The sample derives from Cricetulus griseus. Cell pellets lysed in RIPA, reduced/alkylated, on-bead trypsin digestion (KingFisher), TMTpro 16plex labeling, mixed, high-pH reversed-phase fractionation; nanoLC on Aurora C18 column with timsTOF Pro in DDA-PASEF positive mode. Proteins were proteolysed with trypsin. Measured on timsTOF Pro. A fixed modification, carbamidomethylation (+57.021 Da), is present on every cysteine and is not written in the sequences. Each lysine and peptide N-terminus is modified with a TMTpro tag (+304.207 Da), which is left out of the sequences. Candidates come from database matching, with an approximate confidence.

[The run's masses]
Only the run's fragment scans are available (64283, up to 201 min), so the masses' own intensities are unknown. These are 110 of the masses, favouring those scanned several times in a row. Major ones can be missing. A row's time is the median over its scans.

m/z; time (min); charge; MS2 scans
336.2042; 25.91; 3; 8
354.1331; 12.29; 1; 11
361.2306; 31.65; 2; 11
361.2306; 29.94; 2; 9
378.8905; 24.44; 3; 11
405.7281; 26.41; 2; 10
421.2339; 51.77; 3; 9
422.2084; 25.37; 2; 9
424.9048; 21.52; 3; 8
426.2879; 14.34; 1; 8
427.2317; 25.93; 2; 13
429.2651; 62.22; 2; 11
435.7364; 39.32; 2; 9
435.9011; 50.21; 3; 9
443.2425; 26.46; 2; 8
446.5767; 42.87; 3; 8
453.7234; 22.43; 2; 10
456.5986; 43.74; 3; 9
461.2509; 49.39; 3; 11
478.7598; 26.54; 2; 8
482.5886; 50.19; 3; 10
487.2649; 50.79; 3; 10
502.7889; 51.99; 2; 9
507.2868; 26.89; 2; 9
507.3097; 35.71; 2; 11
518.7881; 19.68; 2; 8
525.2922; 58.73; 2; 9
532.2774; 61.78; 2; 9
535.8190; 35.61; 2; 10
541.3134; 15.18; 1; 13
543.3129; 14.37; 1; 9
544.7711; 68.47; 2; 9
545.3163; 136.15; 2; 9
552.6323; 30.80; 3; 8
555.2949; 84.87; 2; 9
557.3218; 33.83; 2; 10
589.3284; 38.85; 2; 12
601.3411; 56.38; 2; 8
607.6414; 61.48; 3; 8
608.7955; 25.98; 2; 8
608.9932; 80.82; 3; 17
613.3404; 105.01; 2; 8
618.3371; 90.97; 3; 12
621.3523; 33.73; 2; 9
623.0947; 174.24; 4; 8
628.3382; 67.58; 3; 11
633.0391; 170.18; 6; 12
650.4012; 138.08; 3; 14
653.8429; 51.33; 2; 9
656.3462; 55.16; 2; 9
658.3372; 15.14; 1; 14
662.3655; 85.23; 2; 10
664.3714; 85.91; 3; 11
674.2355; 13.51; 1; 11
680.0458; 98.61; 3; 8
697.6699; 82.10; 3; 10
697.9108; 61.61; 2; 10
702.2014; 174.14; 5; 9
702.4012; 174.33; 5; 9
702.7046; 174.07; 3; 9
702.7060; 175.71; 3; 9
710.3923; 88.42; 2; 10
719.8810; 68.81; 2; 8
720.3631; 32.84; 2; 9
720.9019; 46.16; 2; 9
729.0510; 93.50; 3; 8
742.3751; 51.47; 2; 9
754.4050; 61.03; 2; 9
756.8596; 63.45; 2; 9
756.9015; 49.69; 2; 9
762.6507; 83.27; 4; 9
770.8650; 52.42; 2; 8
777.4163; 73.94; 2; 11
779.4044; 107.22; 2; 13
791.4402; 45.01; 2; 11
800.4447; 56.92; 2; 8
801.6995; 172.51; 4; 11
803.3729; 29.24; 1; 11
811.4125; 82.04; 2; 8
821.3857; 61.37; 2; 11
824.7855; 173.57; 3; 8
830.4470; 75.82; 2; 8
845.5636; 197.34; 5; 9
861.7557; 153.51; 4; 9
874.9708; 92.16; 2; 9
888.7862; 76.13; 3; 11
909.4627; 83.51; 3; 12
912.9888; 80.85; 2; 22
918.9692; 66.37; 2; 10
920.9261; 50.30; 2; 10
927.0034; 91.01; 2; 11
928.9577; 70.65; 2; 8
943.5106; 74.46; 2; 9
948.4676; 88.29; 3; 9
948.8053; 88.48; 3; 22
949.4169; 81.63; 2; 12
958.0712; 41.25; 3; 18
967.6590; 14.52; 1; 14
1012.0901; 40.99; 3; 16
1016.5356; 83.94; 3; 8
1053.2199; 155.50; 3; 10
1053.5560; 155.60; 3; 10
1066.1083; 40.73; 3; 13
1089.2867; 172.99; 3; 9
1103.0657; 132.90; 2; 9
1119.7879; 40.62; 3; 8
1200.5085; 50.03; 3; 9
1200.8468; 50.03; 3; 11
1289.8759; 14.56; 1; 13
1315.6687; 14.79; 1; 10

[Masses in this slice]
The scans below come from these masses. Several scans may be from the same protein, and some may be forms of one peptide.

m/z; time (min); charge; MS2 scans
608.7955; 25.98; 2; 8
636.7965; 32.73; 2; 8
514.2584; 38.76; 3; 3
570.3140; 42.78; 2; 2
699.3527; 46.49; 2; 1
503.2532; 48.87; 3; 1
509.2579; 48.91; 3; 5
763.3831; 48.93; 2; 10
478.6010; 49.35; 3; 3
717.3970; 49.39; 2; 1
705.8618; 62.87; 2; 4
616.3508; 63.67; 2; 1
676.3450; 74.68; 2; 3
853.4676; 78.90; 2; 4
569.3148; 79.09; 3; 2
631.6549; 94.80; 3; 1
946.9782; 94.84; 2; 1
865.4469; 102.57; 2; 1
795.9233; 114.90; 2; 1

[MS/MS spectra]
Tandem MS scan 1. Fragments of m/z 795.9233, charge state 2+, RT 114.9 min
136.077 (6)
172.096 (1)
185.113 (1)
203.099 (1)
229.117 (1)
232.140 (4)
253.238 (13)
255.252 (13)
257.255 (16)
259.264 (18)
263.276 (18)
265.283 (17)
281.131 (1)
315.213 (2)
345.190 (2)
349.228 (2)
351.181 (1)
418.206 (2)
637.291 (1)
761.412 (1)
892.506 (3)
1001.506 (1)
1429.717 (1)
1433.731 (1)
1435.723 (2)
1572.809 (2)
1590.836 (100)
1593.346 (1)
Annotation:
y2 232.140
y4 418.206
y10 1001.506
b5 761.412
p 1590.836
Proposed peptide: GDLGNILADADGR (strong, 90%)

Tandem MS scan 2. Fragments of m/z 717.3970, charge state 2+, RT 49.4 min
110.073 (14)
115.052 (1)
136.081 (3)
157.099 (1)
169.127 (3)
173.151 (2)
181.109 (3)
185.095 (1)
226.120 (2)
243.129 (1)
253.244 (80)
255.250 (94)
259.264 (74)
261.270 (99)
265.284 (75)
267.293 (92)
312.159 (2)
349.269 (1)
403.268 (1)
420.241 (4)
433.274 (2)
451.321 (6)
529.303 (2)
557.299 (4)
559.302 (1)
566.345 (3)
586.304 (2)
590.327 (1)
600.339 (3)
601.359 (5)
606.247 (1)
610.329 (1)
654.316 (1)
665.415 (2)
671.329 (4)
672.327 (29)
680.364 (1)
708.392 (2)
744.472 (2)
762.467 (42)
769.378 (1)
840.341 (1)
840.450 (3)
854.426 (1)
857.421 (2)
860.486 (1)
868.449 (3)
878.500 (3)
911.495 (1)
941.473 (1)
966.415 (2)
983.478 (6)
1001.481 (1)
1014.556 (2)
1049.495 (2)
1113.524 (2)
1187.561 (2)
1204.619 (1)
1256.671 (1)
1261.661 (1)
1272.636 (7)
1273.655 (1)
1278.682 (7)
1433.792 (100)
Annotation:
y1 451.321
y2 566.345
y3 665.415
y4 762.467
y6 1014.556
b1 420.241
b2 557.299
b3 672.327
b4 769.378
b5 868.449
b6 983.478
b3-H2O 654.316
a2 529.303
a5 840.450
p-H2O++ 708.392
p 1433.792
H immonium 110.073
Proposed peptide: DHDPVDK (very strong, 98%)

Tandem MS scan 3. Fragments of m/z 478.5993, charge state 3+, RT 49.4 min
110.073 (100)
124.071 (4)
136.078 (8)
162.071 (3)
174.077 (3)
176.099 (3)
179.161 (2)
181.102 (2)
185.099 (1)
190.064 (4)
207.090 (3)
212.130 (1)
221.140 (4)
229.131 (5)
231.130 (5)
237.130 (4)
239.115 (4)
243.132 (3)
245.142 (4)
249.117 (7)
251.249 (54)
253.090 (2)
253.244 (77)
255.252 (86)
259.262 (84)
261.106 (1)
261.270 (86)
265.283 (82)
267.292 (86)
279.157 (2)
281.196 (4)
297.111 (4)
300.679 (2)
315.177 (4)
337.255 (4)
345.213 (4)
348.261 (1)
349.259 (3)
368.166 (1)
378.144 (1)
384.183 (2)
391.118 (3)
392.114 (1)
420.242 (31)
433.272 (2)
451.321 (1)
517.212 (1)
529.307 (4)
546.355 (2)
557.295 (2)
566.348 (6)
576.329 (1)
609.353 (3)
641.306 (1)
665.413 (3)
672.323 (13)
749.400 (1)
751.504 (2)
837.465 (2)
Same neutral mass as scan 2, in a different charge state and at about the same time. Recurring here: that scan's b1, b2, b3, y1, y2 and y3.
Annotation:
y1 451.321
y2 566.348
y3 665.413
b1 420.242
b2 557.295
b2++ 279.157
b3 672.323
a2 529.307
H immonium 110.073
Proposed peptide: DHDPVDK (weak, 55%); alternatively other (weak, 45%)

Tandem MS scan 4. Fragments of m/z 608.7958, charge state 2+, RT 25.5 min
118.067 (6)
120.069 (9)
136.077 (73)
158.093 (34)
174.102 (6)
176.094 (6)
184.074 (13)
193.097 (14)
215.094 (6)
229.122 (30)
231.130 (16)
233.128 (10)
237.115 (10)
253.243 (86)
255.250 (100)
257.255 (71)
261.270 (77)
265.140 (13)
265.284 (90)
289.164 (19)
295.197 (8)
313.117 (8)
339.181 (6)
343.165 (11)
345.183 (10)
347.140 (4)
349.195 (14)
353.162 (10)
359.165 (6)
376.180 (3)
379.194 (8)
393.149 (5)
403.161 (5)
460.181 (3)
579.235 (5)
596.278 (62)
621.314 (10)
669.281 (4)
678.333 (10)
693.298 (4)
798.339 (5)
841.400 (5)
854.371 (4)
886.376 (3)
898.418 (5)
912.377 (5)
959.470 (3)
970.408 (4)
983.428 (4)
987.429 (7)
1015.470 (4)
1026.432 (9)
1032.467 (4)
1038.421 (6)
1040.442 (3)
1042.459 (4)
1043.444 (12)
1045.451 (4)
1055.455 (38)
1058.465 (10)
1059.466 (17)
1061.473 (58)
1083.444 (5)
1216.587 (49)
Annotation:
y6 596.278
y8 798.339
b4 621.314
b5 678.333
b6 841.400
b7 898.418
b9 1042.459
y1-NH3 158.093
y4-NH3 359.165
y7-H2O 693.298
p 1216.587
Y immonium 136.077
Proposed peptide: GGSDGYGSGR (very strong, 99%)

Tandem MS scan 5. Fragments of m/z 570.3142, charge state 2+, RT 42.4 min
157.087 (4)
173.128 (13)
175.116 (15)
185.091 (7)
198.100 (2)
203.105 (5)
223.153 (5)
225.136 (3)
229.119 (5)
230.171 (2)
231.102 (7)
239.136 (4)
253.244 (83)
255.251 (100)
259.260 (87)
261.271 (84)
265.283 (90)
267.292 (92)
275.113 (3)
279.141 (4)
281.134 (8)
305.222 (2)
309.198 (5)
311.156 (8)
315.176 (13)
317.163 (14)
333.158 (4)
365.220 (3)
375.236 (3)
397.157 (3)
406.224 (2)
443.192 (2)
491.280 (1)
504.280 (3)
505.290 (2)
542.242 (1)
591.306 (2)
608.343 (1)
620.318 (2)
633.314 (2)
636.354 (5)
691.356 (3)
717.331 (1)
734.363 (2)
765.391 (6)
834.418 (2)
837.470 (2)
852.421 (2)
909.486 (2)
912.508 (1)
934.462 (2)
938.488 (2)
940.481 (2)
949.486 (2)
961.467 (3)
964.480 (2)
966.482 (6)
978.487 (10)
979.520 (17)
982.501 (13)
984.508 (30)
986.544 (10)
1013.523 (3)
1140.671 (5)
Annotation:
y1 175.116
y3 375.236
y4 504.280
y5 633.314
y5++ 317.163
y6 734.363
b3 636.354
b4 765.391
b5 852.421
y6-NH3 717.331
b5-H2O 834.418
a3 608.343
Proposed peptide: TTEESLR (moderate, 80%); alternatively other (very weak, 20%)

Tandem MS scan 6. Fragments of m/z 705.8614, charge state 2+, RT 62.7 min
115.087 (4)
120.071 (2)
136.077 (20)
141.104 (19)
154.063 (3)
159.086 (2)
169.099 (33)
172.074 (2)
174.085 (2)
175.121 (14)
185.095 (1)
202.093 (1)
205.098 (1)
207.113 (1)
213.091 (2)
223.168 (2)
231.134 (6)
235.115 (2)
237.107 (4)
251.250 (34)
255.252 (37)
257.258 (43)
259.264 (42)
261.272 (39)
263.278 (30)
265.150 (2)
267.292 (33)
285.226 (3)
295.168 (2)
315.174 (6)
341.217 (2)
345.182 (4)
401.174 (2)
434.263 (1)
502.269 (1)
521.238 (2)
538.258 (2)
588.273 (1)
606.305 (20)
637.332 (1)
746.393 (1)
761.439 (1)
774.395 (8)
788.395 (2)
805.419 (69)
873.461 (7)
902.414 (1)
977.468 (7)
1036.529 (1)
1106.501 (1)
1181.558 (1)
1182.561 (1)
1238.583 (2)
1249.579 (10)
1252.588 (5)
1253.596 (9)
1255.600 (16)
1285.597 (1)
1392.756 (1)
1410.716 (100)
Annotation:
y1 175.121
y4 538.258
y5 637.332
y7 805.419
y9 977.468
b1 434.263
b3 606.305
b5 774.395
b6 873.461
b7 1036.529
y4-NH3 521.238
y7-NH3 788.395
p 1410.716
PAVYA internal 502.269
Y immonium 136.077
Proposed peptide: EGDPAVYAER (very strong, 99%)

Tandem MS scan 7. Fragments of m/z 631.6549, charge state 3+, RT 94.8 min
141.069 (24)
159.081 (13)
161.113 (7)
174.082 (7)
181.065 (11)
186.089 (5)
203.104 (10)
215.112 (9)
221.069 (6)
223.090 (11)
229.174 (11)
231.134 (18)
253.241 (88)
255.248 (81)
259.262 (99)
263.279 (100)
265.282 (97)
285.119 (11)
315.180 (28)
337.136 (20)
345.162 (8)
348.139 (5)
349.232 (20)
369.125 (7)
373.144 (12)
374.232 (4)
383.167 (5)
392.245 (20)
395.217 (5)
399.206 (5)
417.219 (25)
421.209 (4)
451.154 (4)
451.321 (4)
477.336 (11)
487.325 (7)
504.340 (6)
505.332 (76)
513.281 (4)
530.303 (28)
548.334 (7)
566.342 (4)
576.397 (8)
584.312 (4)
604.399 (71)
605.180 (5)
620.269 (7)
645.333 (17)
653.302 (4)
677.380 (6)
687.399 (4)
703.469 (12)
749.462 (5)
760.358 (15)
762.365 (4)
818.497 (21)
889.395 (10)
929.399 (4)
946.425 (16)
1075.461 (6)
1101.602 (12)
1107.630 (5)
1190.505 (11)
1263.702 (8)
Annotation:
y4 417.219
y5 530.303
y6 645.333
y7 760.358
y8 889.395
y9 946.425
y10 1075.461
y11 1190.505
b1 392.245
b2 505.332
b3 604.399
b4 703.469
b5 818.497
y2-NH3 215.112
y5-NH3 513.281
y9-NH3 929.399
b2-H2O 487.325
a2 477.336
a3 576.397
Proposed peptide: SLVVDEGEDDLGQGR (very strong, 99%)

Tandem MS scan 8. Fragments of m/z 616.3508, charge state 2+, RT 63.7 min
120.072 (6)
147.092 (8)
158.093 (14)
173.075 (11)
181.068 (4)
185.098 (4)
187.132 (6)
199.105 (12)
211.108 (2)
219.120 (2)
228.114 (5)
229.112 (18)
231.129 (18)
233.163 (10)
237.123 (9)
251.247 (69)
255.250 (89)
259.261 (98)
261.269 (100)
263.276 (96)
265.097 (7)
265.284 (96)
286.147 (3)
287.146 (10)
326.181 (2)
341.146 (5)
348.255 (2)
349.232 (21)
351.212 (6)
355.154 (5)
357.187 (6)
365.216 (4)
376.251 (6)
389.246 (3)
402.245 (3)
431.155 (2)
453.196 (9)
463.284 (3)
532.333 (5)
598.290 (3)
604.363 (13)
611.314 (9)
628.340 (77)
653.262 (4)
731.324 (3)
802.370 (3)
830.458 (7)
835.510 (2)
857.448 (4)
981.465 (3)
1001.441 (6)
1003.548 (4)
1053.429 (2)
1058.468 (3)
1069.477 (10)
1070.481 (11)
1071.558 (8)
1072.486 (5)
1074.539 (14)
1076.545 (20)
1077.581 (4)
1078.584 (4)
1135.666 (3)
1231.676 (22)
Annotation: none
Proposed peptide: not identified

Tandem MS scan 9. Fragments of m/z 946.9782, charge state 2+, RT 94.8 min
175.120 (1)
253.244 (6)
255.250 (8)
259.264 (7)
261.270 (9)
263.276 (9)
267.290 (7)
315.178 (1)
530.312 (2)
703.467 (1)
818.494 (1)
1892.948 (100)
Same neutral mass as scan 7, at another charge and at about the same time. Recurring here: that scan's b4, b5 and y5.
Annotation:
y1 175.120
y5 530.312
b4 703.467
b5 818.494
p 1892.948
Proposed peptide: SLVVDEGEDDLGQGR (strong, 90%)

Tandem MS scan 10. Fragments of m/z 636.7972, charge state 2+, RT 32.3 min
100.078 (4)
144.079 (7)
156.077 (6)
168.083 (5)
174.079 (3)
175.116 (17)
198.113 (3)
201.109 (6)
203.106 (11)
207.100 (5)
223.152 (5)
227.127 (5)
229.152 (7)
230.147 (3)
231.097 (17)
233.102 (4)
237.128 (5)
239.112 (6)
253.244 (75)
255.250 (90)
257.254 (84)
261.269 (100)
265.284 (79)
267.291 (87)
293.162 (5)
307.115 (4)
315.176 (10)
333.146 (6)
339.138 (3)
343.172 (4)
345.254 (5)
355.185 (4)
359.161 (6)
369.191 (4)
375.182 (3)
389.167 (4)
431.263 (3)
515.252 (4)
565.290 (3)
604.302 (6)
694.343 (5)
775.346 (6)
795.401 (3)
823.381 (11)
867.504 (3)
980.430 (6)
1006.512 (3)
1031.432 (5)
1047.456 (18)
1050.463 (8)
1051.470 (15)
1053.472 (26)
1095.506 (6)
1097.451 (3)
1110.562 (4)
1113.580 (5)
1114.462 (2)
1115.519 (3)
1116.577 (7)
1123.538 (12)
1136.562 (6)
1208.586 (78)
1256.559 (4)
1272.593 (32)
Annotation:
y1 175.116
b2 565.290
b3 694.343
b4 823.381
p 1272.593
Proposed peptide: EMEEQM[Oxidation]R (very weak, 25%); alternatively other (moderate, 75%)

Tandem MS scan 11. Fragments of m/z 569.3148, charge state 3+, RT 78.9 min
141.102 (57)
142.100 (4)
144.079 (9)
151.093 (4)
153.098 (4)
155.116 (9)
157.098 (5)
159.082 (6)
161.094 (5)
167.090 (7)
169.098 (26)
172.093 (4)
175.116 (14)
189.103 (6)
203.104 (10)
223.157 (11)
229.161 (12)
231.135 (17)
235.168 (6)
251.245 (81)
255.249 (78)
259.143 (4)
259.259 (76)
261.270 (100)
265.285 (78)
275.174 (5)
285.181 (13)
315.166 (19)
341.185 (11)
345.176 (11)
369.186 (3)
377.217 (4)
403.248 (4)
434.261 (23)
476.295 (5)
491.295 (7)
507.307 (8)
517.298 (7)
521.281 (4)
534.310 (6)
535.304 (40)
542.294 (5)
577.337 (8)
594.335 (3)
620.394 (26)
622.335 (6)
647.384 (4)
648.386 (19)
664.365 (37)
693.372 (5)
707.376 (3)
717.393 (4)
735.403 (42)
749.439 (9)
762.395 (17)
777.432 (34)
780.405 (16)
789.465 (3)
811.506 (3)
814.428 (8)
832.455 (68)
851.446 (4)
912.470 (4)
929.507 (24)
Annotation:
y1 175.116
y3 377.217
y5 577.337
y6 664.365
y7 735.403
y8 832.455
y9 929.507
b1 434.261
b2 535.304
b3 648.386
b4 777.432
y2-NH3 259.143
y7-H2O 717.393
y8-H2O 814.428
y9-NH3 912.470
b2-H2O 517.298
a2 507.307
a3 620.394
a4 749.439
Proposed peptide: ETLEPPASTVTTR (very strong, 99%)

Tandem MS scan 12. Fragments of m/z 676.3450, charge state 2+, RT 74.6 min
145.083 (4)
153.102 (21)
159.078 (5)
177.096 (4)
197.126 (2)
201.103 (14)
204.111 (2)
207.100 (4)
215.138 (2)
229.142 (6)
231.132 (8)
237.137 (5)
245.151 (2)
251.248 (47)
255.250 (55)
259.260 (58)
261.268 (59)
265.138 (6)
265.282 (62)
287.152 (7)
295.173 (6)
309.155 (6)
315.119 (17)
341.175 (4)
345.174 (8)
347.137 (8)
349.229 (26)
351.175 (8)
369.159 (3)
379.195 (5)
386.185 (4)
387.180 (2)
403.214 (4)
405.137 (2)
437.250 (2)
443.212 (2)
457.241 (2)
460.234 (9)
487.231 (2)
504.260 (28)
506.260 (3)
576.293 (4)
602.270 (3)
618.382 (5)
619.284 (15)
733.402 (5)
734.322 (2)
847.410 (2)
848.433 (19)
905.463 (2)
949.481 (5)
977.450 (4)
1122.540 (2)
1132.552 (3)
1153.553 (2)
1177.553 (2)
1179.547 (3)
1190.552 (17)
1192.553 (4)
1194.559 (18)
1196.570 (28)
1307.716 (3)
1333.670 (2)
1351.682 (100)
Annotation:
y3 403.214
y4 504.260
y5 619.284
y6 734.322
y7 847.410
b3 618.382
b4 733.402
b5 848.433
b6 949.481
b8 1177.553
y3-NH3 386.185
y4-NH3 487.231
y5-NH3 602.270
p 1351.682
Proposed peptide: AELDDTPMR (strong, 90%)

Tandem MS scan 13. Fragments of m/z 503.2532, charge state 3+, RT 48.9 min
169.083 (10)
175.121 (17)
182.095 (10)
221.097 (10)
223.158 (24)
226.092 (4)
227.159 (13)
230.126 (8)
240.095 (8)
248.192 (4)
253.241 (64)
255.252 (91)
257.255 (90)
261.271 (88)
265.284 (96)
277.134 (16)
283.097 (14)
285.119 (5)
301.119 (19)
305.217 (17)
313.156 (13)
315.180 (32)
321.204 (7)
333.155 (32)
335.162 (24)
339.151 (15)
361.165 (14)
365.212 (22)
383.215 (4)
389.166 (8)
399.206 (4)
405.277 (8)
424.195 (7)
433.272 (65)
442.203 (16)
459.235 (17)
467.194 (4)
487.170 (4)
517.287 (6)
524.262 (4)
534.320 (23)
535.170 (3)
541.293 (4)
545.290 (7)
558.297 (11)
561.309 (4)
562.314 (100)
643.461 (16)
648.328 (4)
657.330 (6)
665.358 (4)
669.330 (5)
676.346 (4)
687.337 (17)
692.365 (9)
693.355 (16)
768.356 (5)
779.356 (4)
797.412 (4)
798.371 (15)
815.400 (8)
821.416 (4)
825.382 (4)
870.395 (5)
Annotation:
y1 175.121
y4 459.235
y5 558.297
y6 687.337
y7 815.400
b1 433.272
b2 562.314
b3 693.355
b4 821.416
y3-H2O 313.156
y4-NH3 442.203
y6-H2O 669.330
y7-NH3 798.371
y7-H2O++ 399.206
b2-NH3 545.290
a1 405.277
a2 534.320
a3 665.358
QS[Dehydrated]S internal 285.119
Proposed peptide: QEMQEVQS[Dehydrated]SR (weak, 45%); alternatively QEMQEVQSS[Dehydrated]R (weak, 45%)

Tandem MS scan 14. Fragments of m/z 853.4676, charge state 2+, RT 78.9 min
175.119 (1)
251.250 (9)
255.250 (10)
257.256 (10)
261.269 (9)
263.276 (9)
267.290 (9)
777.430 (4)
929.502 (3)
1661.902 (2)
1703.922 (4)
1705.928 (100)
Same neutral mass as scan 11, in a different charge state and at about the same time. The peaks in common include that scan's b4, y1 and y9.
Annotation:
y1 175.119
y9 929.502
b4 777.430
p 1705.928
Proposed peptide: ETLEPPASTVTTR (weak, 60%); alternatively other (weak, 40%)

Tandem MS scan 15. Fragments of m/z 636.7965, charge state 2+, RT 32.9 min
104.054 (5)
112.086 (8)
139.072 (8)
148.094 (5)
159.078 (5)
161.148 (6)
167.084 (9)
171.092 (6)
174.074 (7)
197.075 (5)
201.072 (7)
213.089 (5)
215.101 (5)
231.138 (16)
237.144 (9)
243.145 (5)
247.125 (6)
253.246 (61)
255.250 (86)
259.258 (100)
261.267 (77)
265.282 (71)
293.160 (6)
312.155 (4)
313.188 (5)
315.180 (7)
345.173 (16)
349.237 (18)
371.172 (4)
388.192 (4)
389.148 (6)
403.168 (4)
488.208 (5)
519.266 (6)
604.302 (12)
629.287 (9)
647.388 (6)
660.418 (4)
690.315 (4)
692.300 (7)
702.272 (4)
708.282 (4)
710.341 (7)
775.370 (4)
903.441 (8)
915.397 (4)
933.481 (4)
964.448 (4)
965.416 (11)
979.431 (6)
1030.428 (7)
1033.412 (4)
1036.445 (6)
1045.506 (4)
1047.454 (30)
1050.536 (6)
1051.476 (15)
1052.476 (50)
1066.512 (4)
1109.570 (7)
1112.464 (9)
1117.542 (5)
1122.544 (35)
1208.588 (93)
Annotation: none
Proposed peptide: unknown

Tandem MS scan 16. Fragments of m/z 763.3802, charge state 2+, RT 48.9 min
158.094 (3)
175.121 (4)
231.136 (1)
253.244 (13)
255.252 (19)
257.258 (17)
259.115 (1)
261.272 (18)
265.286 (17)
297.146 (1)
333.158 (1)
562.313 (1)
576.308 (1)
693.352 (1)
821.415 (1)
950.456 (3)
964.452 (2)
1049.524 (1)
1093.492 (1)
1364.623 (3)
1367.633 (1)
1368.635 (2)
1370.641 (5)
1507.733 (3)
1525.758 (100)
Annotation:
y1 175.121
y5 576.308
y8 964.452
y9 1093.492
b2 562.313
b3 693.352
b4 821.415
b5 950.456
b6 1049.524
y1-NH3 158.094
p 1525.758
Proposed peptide: QEMQEVQSSR (strong, 90%)

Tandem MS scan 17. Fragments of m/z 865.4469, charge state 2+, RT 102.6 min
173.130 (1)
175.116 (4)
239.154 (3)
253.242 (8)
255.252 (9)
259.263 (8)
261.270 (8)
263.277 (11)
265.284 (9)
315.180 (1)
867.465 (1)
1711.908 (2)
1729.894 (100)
Annotation:
y1 175.116
p 1729.894
Proposed peptide: GGLSFETTEESLR (weak, 60%); alternatively other (weak, 40%)

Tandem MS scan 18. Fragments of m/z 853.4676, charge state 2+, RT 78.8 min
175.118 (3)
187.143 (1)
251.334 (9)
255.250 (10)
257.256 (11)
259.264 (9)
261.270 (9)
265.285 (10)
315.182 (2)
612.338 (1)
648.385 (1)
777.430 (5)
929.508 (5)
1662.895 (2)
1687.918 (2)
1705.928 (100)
Same neutral mass as scan 11, at another charge and at about the same time. The peaks in common include that scan's b3, b4, y1 and y9.
Annotation:
y1 175.118
y9 929.508
b3 648.385
b4 777.430
p 1705.928
Proposed peptide: ETLEPPASTVTTR (strong, 90%)

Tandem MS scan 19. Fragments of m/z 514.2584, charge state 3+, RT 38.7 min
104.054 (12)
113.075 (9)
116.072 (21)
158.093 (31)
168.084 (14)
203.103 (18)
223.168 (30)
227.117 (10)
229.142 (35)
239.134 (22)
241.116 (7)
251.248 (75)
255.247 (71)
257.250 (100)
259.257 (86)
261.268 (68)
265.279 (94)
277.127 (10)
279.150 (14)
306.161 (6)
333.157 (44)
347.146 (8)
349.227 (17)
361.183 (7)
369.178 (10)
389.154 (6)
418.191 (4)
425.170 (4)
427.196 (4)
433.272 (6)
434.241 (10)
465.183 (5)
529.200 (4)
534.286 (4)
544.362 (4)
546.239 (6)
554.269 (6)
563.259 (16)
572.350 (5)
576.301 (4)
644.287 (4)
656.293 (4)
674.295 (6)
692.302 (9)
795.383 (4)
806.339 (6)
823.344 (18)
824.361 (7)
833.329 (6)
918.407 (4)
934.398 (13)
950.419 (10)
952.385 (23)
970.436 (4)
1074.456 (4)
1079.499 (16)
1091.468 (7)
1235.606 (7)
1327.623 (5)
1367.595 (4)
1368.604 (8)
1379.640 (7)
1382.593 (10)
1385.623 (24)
Annotation:
y2 306.161
y4 563.259
y5 692.302
y6 823.344
y7 952.385
b1 433.272
b6++ 554.269
b7 1235.606
y1-NH3 158.093
y4-NH3 546.239
y5-H2O 674.295
y8-NH3 1091.468
b2-NH3 572.350
M immonium 104.054
Proposed peptide: QREMEEQMR (strong, 90%)

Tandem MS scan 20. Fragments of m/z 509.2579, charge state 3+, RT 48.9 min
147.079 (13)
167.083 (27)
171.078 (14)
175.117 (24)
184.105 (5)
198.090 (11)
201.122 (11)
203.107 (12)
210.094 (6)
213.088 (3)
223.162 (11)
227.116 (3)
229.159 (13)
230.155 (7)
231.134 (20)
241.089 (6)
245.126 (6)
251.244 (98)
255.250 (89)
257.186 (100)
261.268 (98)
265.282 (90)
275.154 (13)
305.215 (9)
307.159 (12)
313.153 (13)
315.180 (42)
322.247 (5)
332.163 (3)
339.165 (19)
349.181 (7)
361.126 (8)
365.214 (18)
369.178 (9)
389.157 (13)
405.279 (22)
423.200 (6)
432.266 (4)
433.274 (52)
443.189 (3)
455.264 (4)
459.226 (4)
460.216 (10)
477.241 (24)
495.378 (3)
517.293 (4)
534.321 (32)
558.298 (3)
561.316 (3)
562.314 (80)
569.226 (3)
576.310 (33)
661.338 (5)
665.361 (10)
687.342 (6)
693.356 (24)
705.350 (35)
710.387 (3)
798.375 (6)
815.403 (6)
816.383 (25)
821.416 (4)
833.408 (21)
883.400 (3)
The same neutral mass as scan 16, in a different charge state and at about the same time. Shared peaks include scan 16's b2, b3, b4, y1 and y5.
Annotation:
y1 175.117
y3 349.181
y4 477.241
y5 576.310
y6 705.350
y7 833.408
b1 433.274
b2 562.314
b3 693.356
b4 821.416
y2-NH3 245.126
y4-H2O 459.226
y4-NH3 460.216
y5-H2O 558.298
y6-H2O 687.342
y7-H2O 815.403
y7-NH3 816.383
a1 405.279
a2 534.321
a3 665.361
whole tag 305.215
Proposed peptide: QEMQEVQSSR (very strong, 99%)

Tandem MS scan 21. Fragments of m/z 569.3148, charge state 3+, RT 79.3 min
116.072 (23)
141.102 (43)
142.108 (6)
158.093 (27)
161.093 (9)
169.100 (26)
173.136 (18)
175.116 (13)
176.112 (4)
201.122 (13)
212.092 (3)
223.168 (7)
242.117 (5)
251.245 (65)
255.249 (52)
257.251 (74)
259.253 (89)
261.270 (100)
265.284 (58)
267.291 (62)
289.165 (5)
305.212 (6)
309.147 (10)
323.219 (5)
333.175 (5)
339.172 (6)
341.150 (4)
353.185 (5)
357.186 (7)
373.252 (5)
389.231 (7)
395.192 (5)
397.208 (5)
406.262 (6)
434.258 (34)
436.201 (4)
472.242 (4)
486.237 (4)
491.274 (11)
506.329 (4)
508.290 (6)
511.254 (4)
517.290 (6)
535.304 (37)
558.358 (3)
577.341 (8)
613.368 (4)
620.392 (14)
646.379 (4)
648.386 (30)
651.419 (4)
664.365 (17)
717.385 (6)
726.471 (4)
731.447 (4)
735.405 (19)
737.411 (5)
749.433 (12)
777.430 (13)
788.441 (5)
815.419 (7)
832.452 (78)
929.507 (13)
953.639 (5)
The same precursor as scan 11 and at about the same time. Shared peaks include that scan's b3, b4, y1, y5, y6, y7, y8 and y9.
Annotation:
y1 175.116
y5 577.341
y5++ 289.165
y6 664.365
y7 735.405
y8 832.452
y9 929.507
b1 434.258
b2 535.304
b3 648.386
b4 777.430
y1-NH3 158.093
y7-H2O 717.385
y8-NH3 815.419
b2-H2O 517.290
a1 406.262
a3 620.392
a4 749.433
EPPA internal 395.192
whole tag 305.212
Proposed peptide: ETLEPPASTVTTR (very strong, 99%)

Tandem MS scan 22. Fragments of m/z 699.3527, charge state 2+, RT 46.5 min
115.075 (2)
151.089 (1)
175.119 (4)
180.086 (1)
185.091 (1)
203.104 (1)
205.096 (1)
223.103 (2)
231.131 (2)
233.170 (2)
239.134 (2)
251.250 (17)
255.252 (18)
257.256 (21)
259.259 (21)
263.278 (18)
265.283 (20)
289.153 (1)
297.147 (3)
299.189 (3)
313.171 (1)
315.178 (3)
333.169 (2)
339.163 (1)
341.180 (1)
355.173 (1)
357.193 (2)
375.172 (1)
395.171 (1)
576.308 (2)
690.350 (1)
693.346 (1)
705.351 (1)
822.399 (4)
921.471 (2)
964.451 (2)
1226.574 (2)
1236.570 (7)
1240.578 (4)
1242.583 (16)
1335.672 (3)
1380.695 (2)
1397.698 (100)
Compared with scan 16, this peptide measures about 128.05 Da lighter. Shared peaks include scan 16's y1, y5 and y8. Shifted by that mass: that scan's b5 to 822.399 (b4 here), b6 to 921.471 (b5 here).
Annotation:
y1 175.119
y5 576.308
y6 705.351
y8 964.451
b4 822.399
b5 921.471
p-H2O++ 690.350
p 1397.698
Proposed peptide: EMQEVQSSR (strong, 85%); alternatively other (very weak, 15%)

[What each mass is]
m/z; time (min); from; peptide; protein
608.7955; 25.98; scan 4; GGSDGYGSGR; Hnrnpa2b1
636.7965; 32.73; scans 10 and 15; EMEEQM[Oxidation]R (only a guess); Sfpq, if the peptide is right
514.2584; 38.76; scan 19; QREMEEQMR; Sfpq
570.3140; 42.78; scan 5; TTEESLR (uncertain); Hnrnpa2b1, if the peptide is right
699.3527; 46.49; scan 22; EMQEVQSSR; Hnrnpa2b1
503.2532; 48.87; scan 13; QEMQEVQS[Dehydrated]SR (site uncertain); Hnrnpa2b1
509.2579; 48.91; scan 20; QEMQEVQSSR; Hnrnpa2b1
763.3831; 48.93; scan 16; QEMQEVQSSR; Hnrnpa2b1
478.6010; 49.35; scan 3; DHDPVDK (uncertain); Hnrnpa2b1, if the peptide is right
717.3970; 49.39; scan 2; DHDPVDK; Hnrnpa2b1
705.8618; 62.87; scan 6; EGDPAVYAER; Tes
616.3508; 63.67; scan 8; unknown; -
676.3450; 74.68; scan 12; AELDDTPMR; Sfpq
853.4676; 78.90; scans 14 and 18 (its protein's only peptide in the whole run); ETLEPPASTVTTR; Mavs (rests on one peptide)
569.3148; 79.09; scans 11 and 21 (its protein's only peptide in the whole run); ETLEPPASTVTTR; Mavs (rests on one peptide)
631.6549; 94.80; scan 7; SLVVDEGEDDLGQGR; Ccs
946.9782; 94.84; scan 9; SLVVDEGEDDLGQGR; Ccs
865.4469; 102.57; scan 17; GGLSFETTEESLR (uncertain); Hnrnpa2b1, if the peptide is right
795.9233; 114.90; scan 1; GDLGNILADADGR; Ccs

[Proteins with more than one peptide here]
- Scans 1, 7 and 9: 2 peptides of Copper chaperone for superoxide dismutase (Ccs, G3I4K4). These scans cover residues 166-178 and 197-211 of its 274 residues.
- Scans 2, 4, 13, 16, 20 and 22: 4 peptides of Heterogeneous nuclear ribonucleoproteins A2/B1 (Hnrnpa2b1, A0A8C2MXI6). These scans cover residues 162-168, 191-200 and 229-238 of its 353 residues. Scans 3, 5 and 17 may belong here too.
- Scans 12 and 19: 2 peptides of Splicing factor proline/glutamine rich (polypyrimidine tract binding protein associated) (Sfpq, A0A8C2LX33). These scans cover residues 346-354 and 578-586 of its 703 residues. Scan 10 may belong here too.